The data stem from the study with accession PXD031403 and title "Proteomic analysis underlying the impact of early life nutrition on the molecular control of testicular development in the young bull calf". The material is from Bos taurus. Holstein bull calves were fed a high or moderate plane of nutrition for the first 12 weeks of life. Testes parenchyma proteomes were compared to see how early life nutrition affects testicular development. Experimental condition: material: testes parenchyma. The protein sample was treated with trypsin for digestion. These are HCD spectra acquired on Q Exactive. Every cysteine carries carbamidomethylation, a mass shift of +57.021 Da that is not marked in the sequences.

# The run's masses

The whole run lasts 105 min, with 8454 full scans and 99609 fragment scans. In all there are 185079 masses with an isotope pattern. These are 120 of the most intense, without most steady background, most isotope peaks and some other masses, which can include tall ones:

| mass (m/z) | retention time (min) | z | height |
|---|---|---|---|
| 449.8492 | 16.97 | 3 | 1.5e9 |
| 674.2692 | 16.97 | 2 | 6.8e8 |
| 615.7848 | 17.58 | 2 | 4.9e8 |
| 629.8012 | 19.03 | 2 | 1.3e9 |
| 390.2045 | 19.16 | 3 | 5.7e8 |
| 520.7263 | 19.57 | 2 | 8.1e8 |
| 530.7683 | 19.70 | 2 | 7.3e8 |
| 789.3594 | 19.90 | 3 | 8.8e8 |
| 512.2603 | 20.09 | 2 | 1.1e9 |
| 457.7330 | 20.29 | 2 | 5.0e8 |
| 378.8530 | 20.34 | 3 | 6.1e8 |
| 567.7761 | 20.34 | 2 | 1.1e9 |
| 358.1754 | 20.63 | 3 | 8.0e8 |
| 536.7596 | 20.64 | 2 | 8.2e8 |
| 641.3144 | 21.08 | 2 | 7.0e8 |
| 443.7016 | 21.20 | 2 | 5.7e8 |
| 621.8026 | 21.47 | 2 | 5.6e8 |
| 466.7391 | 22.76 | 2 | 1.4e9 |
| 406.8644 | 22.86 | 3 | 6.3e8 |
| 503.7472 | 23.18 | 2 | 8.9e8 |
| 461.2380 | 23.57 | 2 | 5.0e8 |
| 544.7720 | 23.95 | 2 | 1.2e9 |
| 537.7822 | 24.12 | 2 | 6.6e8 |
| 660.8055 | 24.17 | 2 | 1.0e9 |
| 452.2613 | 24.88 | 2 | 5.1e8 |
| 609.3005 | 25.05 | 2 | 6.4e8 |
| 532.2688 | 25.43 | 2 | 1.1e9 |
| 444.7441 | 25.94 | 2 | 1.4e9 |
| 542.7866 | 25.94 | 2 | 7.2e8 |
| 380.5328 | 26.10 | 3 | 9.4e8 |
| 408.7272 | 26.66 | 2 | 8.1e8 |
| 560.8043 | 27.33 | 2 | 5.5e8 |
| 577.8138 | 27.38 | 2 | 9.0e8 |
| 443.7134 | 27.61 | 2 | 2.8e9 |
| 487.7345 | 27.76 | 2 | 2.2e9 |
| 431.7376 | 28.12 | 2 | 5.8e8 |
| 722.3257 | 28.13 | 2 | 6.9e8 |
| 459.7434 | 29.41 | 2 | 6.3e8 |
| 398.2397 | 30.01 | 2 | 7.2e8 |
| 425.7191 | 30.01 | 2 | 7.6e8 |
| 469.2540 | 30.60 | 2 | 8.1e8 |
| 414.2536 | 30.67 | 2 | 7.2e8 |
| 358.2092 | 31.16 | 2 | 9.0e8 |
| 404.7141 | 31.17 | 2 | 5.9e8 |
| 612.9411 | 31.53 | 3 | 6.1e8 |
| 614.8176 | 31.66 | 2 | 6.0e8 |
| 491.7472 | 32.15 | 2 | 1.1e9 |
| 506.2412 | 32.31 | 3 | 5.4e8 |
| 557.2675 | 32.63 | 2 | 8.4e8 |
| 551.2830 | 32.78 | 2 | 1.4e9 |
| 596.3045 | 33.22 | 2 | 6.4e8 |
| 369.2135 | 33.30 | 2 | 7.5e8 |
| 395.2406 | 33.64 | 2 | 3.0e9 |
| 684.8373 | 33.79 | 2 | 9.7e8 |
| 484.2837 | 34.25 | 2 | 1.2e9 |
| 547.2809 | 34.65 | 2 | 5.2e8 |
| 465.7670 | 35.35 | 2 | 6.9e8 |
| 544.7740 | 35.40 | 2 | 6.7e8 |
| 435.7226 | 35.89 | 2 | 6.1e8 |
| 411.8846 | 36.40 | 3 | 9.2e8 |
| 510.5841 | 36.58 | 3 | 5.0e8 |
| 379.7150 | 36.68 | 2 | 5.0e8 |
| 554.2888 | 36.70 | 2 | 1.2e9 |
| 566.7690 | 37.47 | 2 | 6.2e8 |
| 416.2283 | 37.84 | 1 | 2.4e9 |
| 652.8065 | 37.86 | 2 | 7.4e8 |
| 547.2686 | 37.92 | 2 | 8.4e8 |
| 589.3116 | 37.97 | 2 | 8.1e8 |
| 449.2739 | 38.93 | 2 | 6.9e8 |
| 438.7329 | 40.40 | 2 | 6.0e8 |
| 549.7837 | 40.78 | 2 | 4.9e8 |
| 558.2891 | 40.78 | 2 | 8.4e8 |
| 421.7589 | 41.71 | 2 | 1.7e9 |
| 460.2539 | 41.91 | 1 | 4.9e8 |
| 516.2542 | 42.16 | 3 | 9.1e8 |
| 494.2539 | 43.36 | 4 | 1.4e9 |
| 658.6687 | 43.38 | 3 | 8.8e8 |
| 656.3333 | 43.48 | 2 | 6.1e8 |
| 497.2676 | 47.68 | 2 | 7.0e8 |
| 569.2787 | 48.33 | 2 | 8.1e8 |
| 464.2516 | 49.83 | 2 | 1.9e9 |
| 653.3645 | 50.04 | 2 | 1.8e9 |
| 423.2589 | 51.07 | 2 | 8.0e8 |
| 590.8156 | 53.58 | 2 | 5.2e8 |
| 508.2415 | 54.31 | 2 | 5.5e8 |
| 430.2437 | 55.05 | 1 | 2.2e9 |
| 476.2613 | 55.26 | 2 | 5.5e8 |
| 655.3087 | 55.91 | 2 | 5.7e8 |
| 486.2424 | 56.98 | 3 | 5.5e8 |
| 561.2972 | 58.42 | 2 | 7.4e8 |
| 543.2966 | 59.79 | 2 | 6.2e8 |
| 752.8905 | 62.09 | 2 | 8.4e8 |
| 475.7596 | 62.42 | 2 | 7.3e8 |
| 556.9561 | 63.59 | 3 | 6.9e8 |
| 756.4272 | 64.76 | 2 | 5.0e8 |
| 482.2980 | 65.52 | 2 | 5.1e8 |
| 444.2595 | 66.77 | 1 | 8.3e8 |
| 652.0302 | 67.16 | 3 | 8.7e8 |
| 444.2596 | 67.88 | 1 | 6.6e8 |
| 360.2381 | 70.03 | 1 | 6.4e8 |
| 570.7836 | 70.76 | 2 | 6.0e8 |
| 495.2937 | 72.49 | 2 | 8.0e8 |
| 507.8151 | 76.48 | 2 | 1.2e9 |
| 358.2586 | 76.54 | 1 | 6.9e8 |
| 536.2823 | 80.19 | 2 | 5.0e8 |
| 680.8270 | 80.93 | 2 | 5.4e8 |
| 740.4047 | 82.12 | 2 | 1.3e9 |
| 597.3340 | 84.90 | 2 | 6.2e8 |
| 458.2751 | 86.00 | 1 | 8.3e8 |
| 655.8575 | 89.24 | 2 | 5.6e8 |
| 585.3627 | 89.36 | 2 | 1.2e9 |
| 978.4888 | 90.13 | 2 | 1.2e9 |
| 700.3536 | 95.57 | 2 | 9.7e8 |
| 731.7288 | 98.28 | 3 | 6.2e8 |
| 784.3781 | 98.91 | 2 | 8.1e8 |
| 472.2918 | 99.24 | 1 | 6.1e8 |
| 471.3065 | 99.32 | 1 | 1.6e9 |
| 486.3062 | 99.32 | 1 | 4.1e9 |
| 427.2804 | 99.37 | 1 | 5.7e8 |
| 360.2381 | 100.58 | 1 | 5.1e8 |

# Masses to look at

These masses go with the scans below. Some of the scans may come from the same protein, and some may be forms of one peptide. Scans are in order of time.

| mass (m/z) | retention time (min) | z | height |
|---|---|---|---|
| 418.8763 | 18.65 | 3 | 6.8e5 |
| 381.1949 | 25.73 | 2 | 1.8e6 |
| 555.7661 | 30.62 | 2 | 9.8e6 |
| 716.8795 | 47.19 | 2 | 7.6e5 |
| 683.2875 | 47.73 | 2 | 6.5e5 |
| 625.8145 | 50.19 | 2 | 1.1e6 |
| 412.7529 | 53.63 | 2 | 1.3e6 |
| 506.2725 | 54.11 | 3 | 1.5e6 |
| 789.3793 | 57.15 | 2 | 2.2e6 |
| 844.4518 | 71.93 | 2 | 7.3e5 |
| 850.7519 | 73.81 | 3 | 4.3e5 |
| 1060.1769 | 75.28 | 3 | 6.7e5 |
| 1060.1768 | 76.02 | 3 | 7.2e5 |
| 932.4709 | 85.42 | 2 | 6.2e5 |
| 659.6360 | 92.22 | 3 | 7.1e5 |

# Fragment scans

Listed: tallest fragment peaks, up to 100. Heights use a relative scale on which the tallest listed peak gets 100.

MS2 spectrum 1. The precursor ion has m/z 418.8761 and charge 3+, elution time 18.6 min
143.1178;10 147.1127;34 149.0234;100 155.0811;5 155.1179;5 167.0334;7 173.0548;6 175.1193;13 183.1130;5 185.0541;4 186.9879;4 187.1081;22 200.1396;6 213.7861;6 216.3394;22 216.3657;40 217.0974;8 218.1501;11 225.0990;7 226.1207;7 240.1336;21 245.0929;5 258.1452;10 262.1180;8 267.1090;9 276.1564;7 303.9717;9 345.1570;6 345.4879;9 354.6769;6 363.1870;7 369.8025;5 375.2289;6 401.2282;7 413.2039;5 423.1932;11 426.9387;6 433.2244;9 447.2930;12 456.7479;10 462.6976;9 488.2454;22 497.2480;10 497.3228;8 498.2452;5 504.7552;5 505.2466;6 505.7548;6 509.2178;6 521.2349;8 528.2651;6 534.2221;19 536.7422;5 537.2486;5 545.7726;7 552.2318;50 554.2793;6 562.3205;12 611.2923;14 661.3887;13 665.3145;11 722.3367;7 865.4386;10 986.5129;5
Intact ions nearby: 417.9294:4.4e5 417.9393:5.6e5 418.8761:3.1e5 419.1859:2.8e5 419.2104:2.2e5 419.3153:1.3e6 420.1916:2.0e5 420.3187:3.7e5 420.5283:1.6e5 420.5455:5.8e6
Interpretation: FNQGM(+15.99)VDTAKK [0.98]
Labelled peaks: 147.1127 [y1 +K], 447.2930 [y4 +TAK], 562.3205 [y5 +D], 661.3887 [y6 +V], 865.4386 [y8 +GM(+15.99)], 433.2244 [y8++], 497.2480 [y9++ +Q], 554.2793 [y10++ +N], 262.1180 [b2 +FN], 401.2282 [y8-CH4SO++], 488.2454 [y9-H2O++], 545.7726 [y10-NH3++], 245.0929 [b2-NH3], 413.2039 [p-NH3+++]
Looks chimeric with: DGLEM(+15.99)EK [z=2] - 173.0548 [b2], 276.1564 [y2], 423.1932 [y3], 552.2318 [y4], 665.3145 [y5], 722.3367 [y6]

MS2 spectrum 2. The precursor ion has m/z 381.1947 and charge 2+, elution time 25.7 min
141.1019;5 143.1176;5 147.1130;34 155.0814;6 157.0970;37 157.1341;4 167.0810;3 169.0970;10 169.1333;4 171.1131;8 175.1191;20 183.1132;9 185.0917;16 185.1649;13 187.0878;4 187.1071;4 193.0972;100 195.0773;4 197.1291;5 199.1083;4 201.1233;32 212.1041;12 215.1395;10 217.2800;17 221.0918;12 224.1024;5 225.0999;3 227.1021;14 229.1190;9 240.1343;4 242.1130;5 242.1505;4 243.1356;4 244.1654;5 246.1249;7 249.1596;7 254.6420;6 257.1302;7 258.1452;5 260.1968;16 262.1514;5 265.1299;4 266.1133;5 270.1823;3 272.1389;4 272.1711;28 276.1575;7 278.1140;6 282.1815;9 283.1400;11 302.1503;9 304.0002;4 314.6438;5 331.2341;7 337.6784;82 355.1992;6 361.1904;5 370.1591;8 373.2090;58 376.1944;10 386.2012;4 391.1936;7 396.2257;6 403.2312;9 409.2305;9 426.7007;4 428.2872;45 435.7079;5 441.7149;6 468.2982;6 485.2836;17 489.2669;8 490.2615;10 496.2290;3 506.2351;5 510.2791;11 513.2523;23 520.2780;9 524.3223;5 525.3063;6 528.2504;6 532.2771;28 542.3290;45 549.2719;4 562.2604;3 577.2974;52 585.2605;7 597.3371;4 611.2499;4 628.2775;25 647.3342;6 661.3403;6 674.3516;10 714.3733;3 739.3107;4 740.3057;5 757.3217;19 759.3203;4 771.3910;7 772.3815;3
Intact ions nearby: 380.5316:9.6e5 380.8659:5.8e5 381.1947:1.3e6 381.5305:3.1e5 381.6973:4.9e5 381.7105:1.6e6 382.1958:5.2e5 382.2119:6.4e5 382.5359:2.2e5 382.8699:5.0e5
Interpretation: SPGFPEK [0.99]
Labelled peaks: 147.1130 [y1 +K], 276.1575 [y2 +E], 373.2090 [y3 +P], 520.2780 [y4 +F], 577.2974 [y5 +G], 674.3516 [y6 +P], 337.6784 [y6++], 185.0917 [b2 +SP], 242.1130 [b3 +G], 258.1452 [y2-H2O], 355.1992 [y3-H2O], 167.0810 [b2-H2O], 224.1024 [b3-H2O], 157.0970 [a2], 302.1503 [internal PGF]
Looks chimeric with: LGVIEDHSNR [z=3] - 171.1131 [b2], 175.1191 [y1], 270.1823 [b3], 376.1944 [y3], 513.2523 [y4], 628.2775 [y5], 757.3217 [y6]

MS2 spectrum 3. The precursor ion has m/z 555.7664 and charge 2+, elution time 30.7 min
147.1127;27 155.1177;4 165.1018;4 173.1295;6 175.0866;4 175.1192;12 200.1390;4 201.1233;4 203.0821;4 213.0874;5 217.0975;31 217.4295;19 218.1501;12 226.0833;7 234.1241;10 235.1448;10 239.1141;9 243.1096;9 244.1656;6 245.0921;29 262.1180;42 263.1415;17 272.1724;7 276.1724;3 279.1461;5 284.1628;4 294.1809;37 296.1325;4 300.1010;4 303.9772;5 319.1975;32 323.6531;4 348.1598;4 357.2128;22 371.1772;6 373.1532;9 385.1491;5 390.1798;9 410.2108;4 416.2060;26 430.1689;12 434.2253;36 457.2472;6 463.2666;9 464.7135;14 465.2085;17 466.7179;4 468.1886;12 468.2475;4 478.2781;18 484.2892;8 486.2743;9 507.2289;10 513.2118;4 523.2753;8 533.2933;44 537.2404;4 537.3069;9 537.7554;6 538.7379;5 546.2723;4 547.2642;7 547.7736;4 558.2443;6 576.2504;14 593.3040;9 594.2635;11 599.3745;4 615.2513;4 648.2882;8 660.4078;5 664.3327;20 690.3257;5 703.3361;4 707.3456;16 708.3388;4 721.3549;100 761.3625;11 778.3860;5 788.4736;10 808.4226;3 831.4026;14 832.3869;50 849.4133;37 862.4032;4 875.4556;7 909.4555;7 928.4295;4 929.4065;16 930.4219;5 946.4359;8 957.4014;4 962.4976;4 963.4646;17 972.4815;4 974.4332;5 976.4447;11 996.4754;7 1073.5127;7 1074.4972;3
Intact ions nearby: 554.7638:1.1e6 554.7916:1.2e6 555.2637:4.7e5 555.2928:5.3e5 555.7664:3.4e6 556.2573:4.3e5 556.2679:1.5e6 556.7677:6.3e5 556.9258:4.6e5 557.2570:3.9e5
Compared with scan 1, this peptide measures about 144.09 Da lighter. The peaks in common include scan 1's b2 and y1. Shifted by that mass: that scan's y8 to 721.3549 (y7 here).
Interpretation: FNQGMVDTAK [0.99]
Labelled peaks: 147.1127 [y1 +K], 218.1501 [y2 +A], 319.1975 [y3 +T], 434.2253 [y4 +D], 533.2933 [y5 +V], 664.3327 [y6 +M], 721.3549 [y7 +G], 849.4133 [y8 +Q], 963.4646 [y9 +N], 262.1180 [b2 +FN], 390.1798 [b3 +Q], 200.1390 [y2-H2O], 201.1233 [y2-NH3], 831.4026 [y8-H2O], 832.3869 [y8-NH3], 946.4359 [y9-NH3], 245.0921 [b2-NH3], 373.1532 [b3-NH3], 430.1689 [b4-NH3], 234.1241 [a2], 243.1096 [internal NQ]

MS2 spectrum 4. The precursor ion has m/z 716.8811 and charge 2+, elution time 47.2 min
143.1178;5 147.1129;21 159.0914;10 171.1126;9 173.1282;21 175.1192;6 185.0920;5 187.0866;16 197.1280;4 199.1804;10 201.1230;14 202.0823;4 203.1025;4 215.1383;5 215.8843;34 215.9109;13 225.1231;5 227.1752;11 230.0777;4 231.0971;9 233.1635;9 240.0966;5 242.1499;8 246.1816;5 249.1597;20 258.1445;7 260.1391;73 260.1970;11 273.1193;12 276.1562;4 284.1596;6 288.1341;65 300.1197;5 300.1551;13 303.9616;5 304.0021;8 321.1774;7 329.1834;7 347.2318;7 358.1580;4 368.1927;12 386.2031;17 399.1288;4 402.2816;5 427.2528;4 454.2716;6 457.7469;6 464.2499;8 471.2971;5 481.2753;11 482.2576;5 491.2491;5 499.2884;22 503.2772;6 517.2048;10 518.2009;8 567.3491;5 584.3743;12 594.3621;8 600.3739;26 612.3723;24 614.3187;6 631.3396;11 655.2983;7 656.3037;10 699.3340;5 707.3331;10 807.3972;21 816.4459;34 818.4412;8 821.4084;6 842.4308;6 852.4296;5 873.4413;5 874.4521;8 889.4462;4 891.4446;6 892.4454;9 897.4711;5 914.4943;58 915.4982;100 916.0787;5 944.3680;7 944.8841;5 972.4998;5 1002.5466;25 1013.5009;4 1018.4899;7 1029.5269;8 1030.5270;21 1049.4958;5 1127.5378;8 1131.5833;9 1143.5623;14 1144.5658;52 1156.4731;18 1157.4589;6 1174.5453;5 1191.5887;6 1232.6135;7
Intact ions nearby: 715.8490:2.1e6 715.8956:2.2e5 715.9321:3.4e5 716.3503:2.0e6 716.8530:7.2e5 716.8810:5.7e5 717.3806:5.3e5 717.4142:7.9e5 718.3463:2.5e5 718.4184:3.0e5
Interpretation: SLTESVSEPGVTVK [0.99]
Labelled peaks: 147.1129 [y1 +K], 246.1816 [y2 +V], 347.2318 [y3 +T], 600.3739 [y6 +PGV], 816.4459 [y8 +SE], 915.4982 [y9 +V], 1002.5466 [y10 +S], 1131.5833 [y11 +E], 201.1230 [b2 +SL], 284.1596 [b3-H2O], 173.1282 [a2], 258.1445 [internal GVT]

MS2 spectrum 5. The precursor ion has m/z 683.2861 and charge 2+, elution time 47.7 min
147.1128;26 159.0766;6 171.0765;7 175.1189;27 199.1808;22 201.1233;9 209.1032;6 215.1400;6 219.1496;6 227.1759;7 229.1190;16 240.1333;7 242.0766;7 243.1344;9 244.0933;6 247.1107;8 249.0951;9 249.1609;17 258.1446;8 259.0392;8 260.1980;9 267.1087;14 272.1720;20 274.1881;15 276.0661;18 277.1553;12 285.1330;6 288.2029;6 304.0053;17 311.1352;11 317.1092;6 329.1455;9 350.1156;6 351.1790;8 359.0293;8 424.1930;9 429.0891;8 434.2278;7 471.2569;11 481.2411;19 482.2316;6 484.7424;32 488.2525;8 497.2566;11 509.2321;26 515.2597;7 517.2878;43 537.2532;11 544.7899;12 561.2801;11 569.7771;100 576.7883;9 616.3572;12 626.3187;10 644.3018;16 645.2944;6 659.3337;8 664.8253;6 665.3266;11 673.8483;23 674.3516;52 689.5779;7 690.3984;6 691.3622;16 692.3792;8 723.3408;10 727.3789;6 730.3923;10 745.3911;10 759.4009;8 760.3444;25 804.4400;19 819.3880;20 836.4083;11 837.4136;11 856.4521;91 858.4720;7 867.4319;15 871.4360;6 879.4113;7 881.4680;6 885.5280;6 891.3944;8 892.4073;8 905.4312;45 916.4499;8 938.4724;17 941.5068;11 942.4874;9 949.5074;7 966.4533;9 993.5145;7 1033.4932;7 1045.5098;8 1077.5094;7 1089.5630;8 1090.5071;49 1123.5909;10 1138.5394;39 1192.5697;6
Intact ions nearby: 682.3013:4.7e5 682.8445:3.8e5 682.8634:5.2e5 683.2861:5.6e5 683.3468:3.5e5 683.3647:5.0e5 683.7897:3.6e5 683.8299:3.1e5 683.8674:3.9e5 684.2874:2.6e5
Interpretation: DCGQCEVGWVR [0.99]
Labelled peaks: 175.1189 [y1 +R], 274.1881 [y2 +V], 517.2878 [y4 +GW], 616.3572 [y5 +V], 745.3911 [y6 +E], 905.4312 [y7 +C], 1033.4932 [y8 +Q], 1090.5071 [y9 +G], 276.0661 [b2 +DC]

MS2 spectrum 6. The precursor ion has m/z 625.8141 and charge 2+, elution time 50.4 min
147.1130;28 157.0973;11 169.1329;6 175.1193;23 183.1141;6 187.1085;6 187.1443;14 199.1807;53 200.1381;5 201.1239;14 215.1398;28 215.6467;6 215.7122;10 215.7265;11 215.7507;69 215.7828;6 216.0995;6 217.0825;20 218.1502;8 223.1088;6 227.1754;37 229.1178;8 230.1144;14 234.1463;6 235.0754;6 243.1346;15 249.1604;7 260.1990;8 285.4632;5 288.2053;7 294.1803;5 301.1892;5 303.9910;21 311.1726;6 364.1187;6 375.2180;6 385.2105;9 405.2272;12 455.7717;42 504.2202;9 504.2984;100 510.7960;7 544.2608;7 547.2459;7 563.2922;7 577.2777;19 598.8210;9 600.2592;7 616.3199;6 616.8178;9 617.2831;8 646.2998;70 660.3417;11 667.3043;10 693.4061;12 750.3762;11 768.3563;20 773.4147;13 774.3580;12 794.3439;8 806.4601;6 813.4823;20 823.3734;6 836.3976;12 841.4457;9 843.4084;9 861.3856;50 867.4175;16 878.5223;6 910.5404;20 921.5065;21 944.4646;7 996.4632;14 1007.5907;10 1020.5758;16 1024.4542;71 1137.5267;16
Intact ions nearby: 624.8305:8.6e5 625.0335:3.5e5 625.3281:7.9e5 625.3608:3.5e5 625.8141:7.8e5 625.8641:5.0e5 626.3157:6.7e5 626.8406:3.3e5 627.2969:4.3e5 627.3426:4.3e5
Interpretation: no peptide assigned

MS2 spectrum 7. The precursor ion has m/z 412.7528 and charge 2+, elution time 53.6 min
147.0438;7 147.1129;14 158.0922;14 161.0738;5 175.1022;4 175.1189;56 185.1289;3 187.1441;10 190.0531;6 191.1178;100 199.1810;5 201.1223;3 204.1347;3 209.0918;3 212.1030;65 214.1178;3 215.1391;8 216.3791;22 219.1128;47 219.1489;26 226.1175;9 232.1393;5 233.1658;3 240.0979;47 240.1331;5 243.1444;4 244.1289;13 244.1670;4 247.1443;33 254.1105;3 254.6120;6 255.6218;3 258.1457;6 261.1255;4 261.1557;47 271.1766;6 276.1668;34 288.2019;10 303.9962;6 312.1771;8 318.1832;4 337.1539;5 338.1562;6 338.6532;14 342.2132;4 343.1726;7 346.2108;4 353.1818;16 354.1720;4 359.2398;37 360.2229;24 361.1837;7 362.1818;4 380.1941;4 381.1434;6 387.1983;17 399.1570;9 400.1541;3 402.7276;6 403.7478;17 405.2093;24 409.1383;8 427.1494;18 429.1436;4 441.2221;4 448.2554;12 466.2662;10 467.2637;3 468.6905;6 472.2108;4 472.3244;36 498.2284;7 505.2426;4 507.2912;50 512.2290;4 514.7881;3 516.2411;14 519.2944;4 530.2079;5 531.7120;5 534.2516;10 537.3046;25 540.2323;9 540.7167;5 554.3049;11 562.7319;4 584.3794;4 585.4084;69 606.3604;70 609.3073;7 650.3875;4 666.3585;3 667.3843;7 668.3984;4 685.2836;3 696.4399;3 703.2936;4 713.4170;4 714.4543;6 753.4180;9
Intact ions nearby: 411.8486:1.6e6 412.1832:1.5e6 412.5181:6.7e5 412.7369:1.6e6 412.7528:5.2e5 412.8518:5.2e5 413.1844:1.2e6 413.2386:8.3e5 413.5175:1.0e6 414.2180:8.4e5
Interpretation: (-17.03)-QQLLALR [0.99]
Labelled peaks: 175.1189 [y1 +R], 288.2019 [y2 +L], 359.2398 [y3 +A], 472.3244 [y4 +L], 585.4084 [y5 +L], 240.0979 [b2 +(-17.03)-QQ], 353.1818 [b3 +L], 466.2662 [b4 +L], 537.3046 [b5 +A], 650.3875 [b6 +L], 158.0922 [y1-NH3], 271.1766 [y2-NH3], 342.2132 [y3-NH3], 696.4399 [y6-NH3], 448.2554 [b4-H2O], 519.2944 [b5-H2O], 212.1030 [a2], 403.7478 [p-H2O++]
Looks chimeric with: AFVFVNK [z=2] - 147.1129 [y1], 219.1128 [b2], 261.1557 [y2], 318.1832 [b3], 360.2229 [y3], 507.2912 [y4], 606.3604 [y5]

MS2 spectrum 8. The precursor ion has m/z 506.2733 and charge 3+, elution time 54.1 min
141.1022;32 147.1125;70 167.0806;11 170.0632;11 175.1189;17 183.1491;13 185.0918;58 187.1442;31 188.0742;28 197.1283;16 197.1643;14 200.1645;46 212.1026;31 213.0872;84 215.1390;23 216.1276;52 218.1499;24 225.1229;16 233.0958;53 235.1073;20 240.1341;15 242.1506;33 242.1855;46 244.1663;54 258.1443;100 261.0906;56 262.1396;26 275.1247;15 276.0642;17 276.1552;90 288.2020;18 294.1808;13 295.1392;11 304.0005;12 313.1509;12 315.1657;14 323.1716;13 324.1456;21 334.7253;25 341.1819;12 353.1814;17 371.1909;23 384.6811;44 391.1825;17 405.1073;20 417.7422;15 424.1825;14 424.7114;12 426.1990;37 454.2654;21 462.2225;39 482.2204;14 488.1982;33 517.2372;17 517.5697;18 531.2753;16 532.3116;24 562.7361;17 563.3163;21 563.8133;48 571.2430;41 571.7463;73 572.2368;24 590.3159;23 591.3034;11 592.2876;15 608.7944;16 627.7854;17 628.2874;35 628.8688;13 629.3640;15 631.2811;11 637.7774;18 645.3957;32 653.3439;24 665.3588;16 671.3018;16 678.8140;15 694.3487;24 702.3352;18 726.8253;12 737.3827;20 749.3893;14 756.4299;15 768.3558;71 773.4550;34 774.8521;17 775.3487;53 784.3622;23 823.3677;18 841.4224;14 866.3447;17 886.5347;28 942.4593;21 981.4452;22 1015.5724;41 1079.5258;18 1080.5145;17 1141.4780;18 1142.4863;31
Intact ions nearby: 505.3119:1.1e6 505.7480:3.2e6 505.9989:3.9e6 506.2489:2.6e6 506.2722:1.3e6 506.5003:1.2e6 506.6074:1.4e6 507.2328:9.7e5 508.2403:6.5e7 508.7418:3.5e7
Interpretation: MEGAEINQSLLALK [0.60]; or something else [0.40]
Labelled peaks: 147.1125 [y1 +K], 886.5347 [y8], 628.8688 [y12++], 261.0906 [b2 +ME], 631.2811 [b6], 242.1855 [y2-H2O], 233.0958 [a2]

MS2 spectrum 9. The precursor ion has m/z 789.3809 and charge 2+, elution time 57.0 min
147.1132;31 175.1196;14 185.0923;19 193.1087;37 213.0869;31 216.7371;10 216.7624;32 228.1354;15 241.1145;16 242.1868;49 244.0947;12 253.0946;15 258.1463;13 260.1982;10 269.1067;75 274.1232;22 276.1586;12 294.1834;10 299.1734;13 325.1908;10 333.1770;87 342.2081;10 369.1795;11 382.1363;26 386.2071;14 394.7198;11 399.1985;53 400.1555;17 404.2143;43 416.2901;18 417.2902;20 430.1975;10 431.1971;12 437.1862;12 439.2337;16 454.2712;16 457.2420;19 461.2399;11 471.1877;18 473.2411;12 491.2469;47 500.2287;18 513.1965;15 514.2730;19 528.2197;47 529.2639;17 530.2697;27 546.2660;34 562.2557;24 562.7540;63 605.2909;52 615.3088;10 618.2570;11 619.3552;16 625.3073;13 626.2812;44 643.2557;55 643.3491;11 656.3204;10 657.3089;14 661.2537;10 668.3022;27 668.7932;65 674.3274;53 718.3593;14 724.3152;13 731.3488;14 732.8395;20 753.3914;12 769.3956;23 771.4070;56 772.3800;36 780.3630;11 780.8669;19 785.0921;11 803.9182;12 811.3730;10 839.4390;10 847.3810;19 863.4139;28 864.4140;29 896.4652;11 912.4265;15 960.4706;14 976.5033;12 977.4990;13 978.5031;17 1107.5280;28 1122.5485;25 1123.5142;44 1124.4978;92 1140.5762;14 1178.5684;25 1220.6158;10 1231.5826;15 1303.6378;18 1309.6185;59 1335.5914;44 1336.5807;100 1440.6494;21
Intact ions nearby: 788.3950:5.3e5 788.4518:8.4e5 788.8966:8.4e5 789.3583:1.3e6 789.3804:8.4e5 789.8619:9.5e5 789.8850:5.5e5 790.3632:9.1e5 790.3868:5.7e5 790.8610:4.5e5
Interpretation: no reliable match

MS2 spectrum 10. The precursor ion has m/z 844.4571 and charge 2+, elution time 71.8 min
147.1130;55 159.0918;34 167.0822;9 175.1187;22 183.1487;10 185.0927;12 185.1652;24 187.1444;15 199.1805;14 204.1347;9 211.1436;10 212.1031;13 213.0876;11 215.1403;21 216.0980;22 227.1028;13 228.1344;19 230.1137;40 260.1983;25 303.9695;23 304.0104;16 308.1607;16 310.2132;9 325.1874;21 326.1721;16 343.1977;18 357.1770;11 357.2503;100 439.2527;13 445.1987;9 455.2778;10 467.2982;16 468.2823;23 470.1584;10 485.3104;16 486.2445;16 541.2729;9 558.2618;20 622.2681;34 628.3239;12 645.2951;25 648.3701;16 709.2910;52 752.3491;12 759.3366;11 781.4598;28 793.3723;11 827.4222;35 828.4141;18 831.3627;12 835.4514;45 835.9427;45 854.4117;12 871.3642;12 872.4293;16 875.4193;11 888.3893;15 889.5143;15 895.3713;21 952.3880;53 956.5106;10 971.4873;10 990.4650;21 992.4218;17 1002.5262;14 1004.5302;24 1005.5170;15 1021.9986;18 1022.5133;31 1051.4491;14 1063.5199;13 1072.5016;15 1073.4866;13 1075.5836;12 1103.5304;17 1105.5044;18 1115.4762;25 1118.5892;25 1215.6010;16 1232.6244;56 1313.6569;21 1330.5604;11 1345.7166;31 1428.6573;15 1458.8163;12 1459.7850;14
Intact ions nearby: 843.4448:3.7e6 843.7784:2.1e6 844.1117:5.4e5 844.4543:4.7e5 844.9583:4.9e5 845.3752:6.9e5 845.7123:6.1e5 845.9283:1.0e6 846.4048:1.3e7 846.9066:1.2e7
Interpretation: QTLLNNDQLYQPLK [0.99]
Labelled peaks: 147.1130 [y1 +K], 260.1983 [y2 +L], 357.2503 [y3 +P], 485.3104 [y4 +Q], 648.3701 [y5 +Y], 889.5143 [y7 +QL], 1004.5302 [y8 +D], 1118.5892 [y9 +N], 1232.6244 [y10 +N], 1345.7166 [y11 +L], 1458.8163 [y12 +L], 230.1137 [b2 +QT], 343.1977 [b3 +L], 467.2982 [y4-H2O], 468.2823 [y4-NH3], 1215.6010 [y10-NH3], 212.1031 [b2-H2O], 213.0876 [b2-NH3], 325.1874 [b3-H2O], 326.1721 [b3-NH3], 439.2527 [b4-NH3], 1022.5133 [b9-H2O], 1313.6569 [b11-H2O], 835.4514 [p-H2O++], 835.9427 [p-NH3++], 357.1770 [internal DQL]

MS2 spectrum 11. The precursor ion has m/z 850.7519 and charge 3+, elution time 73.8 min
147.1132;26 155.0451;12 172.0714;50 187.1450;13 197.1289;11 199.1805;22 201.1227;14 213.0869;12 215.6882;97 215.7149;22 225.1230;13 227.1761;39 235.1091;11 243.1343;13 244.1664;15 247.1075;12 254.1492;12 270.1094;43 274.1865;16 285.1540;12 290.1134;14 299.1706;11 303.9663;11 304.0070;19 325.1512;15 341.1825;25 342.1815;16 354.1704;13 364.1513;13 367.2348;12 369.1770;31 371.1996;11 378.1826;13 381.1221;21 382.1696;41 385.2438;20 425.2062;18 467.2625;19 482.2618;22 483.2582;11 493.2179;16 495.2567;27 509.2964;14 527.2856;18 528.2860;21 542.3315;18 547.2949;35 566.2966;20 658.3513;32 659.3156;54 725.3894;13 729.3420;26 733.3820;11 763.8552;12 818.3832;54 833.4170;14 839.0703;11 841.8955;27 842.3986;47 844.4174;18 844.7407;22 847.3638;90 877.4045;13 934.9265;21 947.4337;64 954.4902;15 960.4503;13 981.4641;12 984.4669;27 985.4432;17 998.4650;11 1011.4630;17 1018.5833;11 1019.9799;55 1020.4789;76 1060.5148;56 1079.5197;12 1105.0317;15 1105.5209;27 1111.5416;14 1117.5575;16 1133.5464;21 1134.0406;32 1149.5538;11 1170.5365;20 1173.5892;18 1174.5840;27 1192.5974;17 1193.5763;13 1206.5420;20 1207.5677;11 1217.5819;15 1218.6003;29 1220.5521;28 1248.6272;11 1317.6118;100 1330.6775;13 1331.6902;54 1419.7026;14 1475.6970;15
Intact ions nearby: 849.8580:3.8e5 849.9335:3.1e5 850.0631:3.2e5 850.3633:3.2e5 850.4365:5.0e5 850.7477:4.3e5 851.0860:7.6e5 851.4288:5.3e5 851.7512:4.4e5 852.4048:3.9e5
Interpretation: GNLGGIAVDDISINNHIPQEDCAK [0.90]
Labelled peaks: 147.1132 [y1 +K], 378.1826 [y3 +CA], 247.1075 [y4++ +D], 847.3638 [y7 +PQE], 960.4503 [y8 +I], 877.4045 [y15++], 934.9265 [y16++ +D], 984.4669 [y17++ +V], 1019.9799 [y18++ +A], 1105.0317 [y20++ +GI], 1133.5464 [y21++ +G], 172.0714 [b2 +GN], 285.1540 [b3 +L], 342.1815 [b4 +G], 201.1227 [y2-NH3], 1011.4630 [y18-NH3++], 155.0451 [b2-NH3], 325.1512 [b4-NH3], 382.1696 [b5-NH3], 495.2567 [b6-NH3], 566.2966 [b7-NH3], 1193.5763 [b23-H2O++], 844.7407 [p-H2O+++], 299.1706 [internal GGIA], 1020.4789 [y18++ iso1], 1134.0406 [y21++ iso1]

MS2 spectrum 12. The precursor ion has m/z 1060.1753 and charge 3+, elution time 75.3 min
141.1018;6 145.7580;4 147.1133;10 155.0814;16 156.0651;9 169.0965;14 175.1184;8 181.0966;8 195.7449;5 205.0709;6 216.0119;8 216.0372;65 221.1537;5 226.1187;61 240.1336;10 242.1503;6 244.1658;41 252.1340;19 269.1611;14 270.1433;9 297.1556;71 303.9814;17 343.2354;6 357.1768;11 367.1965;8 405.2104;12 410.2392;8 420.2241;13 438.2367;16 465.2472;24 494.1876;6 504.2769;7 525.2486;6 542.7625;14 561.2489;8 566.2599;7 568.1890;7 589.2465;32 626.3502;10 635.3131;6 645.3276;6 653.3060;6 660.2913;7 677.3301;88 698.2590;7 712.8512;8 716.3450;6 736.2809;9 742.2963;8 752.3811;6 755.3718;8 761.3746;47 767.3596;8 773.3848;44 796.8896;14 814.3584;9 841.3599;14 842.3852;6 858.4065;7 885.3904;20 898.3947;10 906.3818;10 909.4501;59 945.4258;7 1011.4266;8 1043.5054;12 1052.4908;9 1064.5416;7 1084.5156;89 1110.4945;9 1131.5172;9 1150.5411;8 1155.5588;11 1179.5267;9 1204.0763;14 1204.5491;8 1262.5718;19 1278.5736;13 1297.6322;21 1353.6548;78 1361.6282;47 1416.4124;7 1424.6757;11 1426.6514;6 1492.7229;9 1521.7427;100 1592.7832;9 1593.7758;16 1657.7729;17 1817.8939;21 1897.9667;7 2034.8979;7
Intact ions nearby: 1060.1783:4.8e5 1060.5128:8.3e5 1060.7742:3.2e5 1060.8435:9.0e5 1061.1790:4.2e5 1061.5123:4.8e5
Interpretation: IQDVGLM(+15.99)PM(+15.99)GGMVPGAAPAPTAPEAAEEDVPK [0.95]
Labelled peaks: 147.1133 [y1 +K], 244.1658 [y2 +P], 343.2354 [y3 +V], 716.3450 [y6 +EED], 1084.5156 [y10], 542.7625 [y10++], 1155.5588 [y11 +A], 1353.6548 [y13 +PT], 677.3301 [y13++], 712.8512 [y14++ +A], 1521.7427 [y15 +P], 761.3746 [y15++], 1592.7832 [y16 +A], 796.8896 [y16++], 1817.8939 [y19 +PGA], 909.4501 [y19++], 242.1503 [b2 +IQ], 357.1768 [b3 +D], 626.3502 [b6 +VGL], 773.3848 [b7 +M(+15.99)], 1131.5172 [b11], 1361.6282 [b13 +MV], 1657.7729 [b17], 438.2367 [b4-H2O], 755.3718 [b7-H2O], 1297.6322 [b13-CH4SO], 1593.7758 [b17-CH4SO], 141.1018 [internal AP-CO], 155.0814 [internal PG], 169.0965 [internal AP], 226.1187 [internal PGA], 240.1336 [internal AAP], 252.1340 [internal APT-H2O], 270.1433 [internal APT], 297.1556 [internal PGAA], 367.1965 [internal PAPT], 465.2472 [internal PGAAPA], 589.2465 [internal PM(+15.99)GGMV]

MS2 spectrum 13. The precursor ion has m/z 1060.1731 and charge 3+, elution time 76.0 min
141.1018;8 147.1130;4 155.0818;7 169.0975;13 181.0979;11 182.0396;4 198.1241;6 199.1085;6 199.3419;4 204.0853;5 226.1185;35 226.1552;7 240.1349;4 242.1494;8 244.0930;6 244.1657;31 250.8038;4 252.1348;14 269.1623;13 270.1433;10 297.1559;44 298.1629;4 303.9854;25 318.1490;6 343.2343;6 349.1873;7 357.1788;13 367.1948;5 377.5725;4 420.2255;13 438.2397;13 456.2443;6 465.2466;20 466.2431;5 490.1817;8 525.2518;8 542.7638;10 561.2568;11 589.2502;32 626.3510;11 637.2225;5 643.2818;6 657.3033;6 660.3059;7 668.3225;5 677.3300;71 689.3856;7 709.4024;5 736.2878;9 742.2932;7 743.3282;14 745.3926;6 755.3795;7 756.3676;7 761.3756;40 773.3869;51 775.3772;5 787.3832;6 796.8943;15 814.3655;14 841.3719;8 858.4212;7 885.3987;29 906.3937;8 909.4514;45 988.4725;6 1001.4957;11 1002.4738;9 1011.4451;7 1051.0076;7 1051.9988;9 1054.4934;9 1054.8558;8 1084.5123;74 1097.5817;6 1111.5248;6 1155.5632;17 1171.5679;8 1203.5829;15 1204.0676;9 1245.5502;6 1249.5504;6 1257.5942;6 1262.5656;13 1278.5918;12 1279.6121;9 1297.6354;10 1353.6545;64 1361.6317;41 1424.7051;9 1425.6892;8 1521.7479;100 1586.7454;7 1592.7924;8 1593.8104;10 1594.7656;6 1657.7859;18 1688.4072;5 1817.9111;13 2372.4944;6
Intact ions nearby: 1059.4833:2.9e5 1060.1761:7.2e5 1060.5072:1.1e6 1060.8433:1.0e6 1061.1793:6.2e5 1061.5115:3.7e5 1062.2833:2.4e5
Same precursor as scan 12. A modification may sit on another residue here, which would move the fragments between the two sites. The peaks in common include that scan's y13, y13++, y15, y15++, y16, y16++, y19 and y19++.
Interpretation: IQDVGLM(+15.99)PMGGM(+15.99)VPGAAPAPTAPEAAEEDVPK [0.60]; or IQDVGLM(+15.99)PM(+15.99)GGMVPGAAPAPTAPEAAEEDVPK [0.35]
Same sequence; the site is what is uncertain.
Labelled peaks for the leading candidate: 147.1130 [y1 +K], 244.1657 [y2 +P], 343.2343 [y3 +V], 787.3832 [y7], 858.4212 [y8 +A], 1084.5123 [y10 +PE], 542.7638 [y10++], 1155.5632 [y11 +A], 1353.6545 [y13 +PT], 677.3300 [y13++], 1424.7051 [y14 +A], 1521.7479 [y15 +P], 761.3756 [y15++], 1592.7924 [y16 +A], 796.8943 [y16++], 1817.9111 [y19 +PGA], 909.4514 [y19++], 1203.5829 [y25++], 242.1494 [b2 +IQ], 357.1788 [b3 +D], 456.2443 [b4 +V], 626.3510 [b6 +GL], 773.3869 [b7 +M(+15.99)], 1001.4957 [b9 +PM], 1262.5656 [b12 +GGM(+15.99)], 1361.6317 [b13 +V], 1586.7454 [b16 +PGA], 1657.7859 [b17 +A], 226.1552 [y2-H2O], 668.3225 [y13-H2O++], 1051.9988 [y22-H2O++], 1171.5679 [y25-CH4SO++], 438.2397 [b4-H2O], 755.3795 [b7-H2O], 756.3676 [b7-NH3], 1245.5502 [b12-NH3], 1297.6354 [b13-CH4SO], 745.3926 [a7], 1054.4934 [p-NH3+++], 141.1018 [internal AP-CO], 155.0818 [internal PG], 169.0975 [internal AP], 181.0979 [internal PT-H2O], 199.1085 [internal PT], 226.1185 [internal PGA], 240.1349 [internal AAP], 244.0930 [internal QD], 252.1348 [internal APT-H2O], 270.1433 [internal APT], 297.1559 [internal PGAA], 318.1490 [internal GLM(+15.99)], 465.2466 [internal PGAAPA], 490.1817 [internal PMGGM(+15.99)], 589.2502 [internal PMGGM(+15.99)V]

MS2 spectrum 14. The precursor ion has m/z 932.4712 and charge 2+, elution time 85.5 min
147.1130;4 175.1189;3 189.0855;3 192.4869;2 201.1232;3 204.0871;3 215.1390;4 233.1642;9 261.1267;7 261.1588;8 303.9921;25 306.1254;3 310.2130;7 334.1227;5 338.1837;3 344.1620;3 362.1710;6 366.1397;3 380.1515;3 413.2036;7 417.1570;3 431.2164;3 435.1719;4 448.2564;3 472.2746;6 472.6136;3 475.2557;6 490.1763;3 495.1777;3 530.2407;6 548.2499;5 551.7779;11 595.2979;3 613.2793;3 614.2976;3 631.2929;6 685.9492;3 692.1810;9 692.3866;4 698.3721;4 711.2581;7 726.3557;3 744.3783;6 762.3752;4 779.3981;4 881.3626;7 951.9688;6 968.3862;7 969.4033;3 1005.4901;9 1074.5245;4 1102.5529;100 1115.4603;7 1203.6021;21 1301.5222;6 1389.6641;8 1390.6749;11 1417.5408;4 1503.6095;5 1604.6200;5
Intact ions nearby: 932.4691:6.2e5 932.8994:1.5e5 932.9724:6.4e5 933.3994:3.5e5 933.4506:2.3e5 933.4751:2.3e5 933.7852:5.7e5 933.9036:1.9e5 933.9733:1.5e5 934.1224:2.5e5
Interpretation: ITIM(+15.99)WTPPESPVTGYR [0.99]
Labelled peaks: 175.1189 [y1 +R], 338.1837 [y2 +Y], 779.3981 [y7], 1005.4901 [y9 +PE], 1102.5529 [y10 +P], 551.7779 [y10++], 1203.6021 [y11 +T], 1389.6641 [y12 +W], 215.1390 [b2 +IT], 475.2557 [b4 +IM(+15.99)], 762.3752 [b6 +WT], 310.2130 [b3-H2O], 744.3783 [b6-H2O], 201.1232 [internal VT], 261.1267 [internal IM(+15.99)], 306.1254 [internal M(+15.99)W-CO], 334.1227 [internal M(+15.99)W], 344.1620 [internal TIM(+15.99)-H2O], 362.1710 [internal TIM(+15.99)], 413.2036 [internal ESPV], 548.2499 [internal TIM(+15.99)W], 1390.6749 [y12 iso1]

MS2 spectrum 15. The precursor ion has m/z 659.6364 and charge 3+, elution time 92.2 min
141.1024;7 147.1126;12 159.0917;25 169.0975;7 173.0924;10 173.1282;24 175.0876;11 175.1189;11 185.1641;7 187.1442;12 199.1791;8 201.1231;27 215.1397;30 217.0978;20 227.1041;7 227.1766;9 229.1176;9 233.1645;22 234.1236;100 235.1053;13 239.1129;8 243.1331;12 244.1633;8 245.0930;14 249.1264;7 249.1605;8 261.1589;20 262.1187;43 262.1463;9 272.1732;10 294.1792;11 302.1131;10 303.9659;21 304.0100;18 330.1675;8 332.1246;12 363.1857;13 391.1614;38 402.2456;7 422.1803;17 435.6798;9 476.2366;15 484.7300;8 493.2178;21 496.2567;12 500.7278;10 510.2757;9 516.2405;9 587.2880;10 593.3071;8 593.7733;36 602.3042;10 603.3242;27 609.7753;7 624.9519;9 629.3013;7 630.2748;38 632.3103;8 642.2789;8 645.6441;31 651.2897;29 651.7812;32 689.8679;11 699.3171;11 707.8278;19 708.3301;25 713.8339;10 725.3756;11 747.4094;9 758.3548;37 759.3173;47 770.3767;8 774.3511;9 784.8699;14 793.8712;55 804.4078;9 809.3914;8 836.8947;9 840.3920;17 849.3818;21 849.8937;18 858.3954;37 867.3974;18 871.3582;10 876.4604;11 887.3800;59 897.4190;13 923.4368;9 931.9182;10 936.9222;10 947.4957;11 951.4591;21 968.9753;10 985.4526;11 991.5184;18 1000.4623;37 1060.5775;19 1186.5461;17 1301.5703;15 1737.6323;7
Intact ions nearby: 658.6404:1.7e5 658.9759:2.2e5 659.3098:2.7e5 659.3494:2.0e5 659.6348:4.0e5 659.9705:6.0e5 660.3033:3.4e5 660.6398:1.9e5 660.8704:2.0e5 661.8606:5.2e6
Interpretation: NFEATLDWLQEHACSR [0.99]
Labelled peaks: 175.1189 [y1 +R], 262.1463 [y2 +S], 422.1803 [y3 +C], 493.2178 [y4 +A], 630.2748 [y5 +H], 759.3173 [y6 +E], 887.3800 [y7 +Q], 1000.4623 [y8 +L], 500.7278 [y8++], 1186.5461 [y9 +W], 593.7733 [y9++], 1301.5703 [y10 +D], 651.2897 [y10++], 707.8278 [y11++ +L], 758.3548 [y12++ +T], 793.8712 [y13++ +A], 858.3954 [y14++ +E], 931.9182 [y15++ +F], 262.1187 [b2 +NF], 391.1614 [b3 +E], 435.6798 [y7-NH3++], 642.2789 [y10-H2O++], 699.3171 [y11-NH3++], 784.8699 [y13-H2O++], 245.0930 [b2-NH3], 849.3818 [b14-H2O++], 234.1236 [a2], 173.0924 [internal AT], 187.1442 [internal TL-CO], 201.1231 [internal LD-CO], 215.1397 [internal TL], 229.1176 [internal LD], 302.1131 [internal DW], 330.1675 [internal TLD], 159.0917 [Imm-W], 708.3301 [y11++ iso1]

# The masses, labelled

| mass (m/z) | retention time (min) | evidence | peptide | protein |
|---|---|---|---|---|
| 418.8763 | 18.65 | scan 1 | FNQGM(+15.99)VDTAKK | CRELD2 |
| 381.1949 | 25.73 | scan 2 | SPGFPEK | NRP1 |
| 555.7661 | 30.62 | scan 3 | FNQGMVDTAK | CRELD2 |
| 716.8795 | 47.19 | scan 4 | SLTESVSEPGVTVK | LIG1 |
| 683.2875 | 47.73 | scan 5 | DCGQCEVGWVR | CRELD2 |
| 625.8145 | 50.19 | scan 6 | unassigned | - |
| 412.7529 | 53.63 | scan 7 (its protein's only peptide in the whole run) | (-17.03)-QQLLALR | Coiled-coil domain containing 162 (A0AAA9TGU0) (rests on one peptide) |
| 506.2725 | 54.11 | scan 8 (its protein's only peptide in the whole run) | MEGAEINQSLLALK (uncertain) | KIF24, if the peptide is right (rests on one peptide) |
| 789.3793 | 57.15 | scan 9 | unassigned | - |
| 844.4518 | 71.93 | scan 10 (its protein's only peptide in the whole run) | QTLLNNDQLYQPLK | CD3G (rests on one peptide) |
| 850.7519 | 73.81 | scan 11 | GNLGGIAVDDISINNHIPQEDCAK | NRP1 |
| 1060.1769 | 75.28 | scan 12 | IQDVGLM(+15.99)PM(+15.99)GGMVPGAAPAPTAPEAAEEDVPK | MRPL12 |
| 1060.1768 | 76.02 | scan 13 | IQDVGLM(+15.99)PMGGM(+15.99)VPGAAPAPTAPEAAEEDVPK (site uncertain) | MRPL12 |
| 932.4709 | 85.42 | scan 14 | ITIM(+15.99)WTPPESPVTGYR | FN1 |
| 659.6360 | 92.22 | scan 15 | NFEATLDWLQEHACSR | LARS1 |

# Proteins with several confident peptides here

- Scans 1, 3 and 5: 3 peptides of Protein disulfide isomerase CRELD2 (CRELD2, Q2KIT5). These scans cover residues 38-48 and 210-220 of its 351 residues.
- Scans 2 and 11: 2 peptides of Neuropilin (NRP1, E1BMX5). These scans cover residues 160-166 and 789-812 of its 924 residues.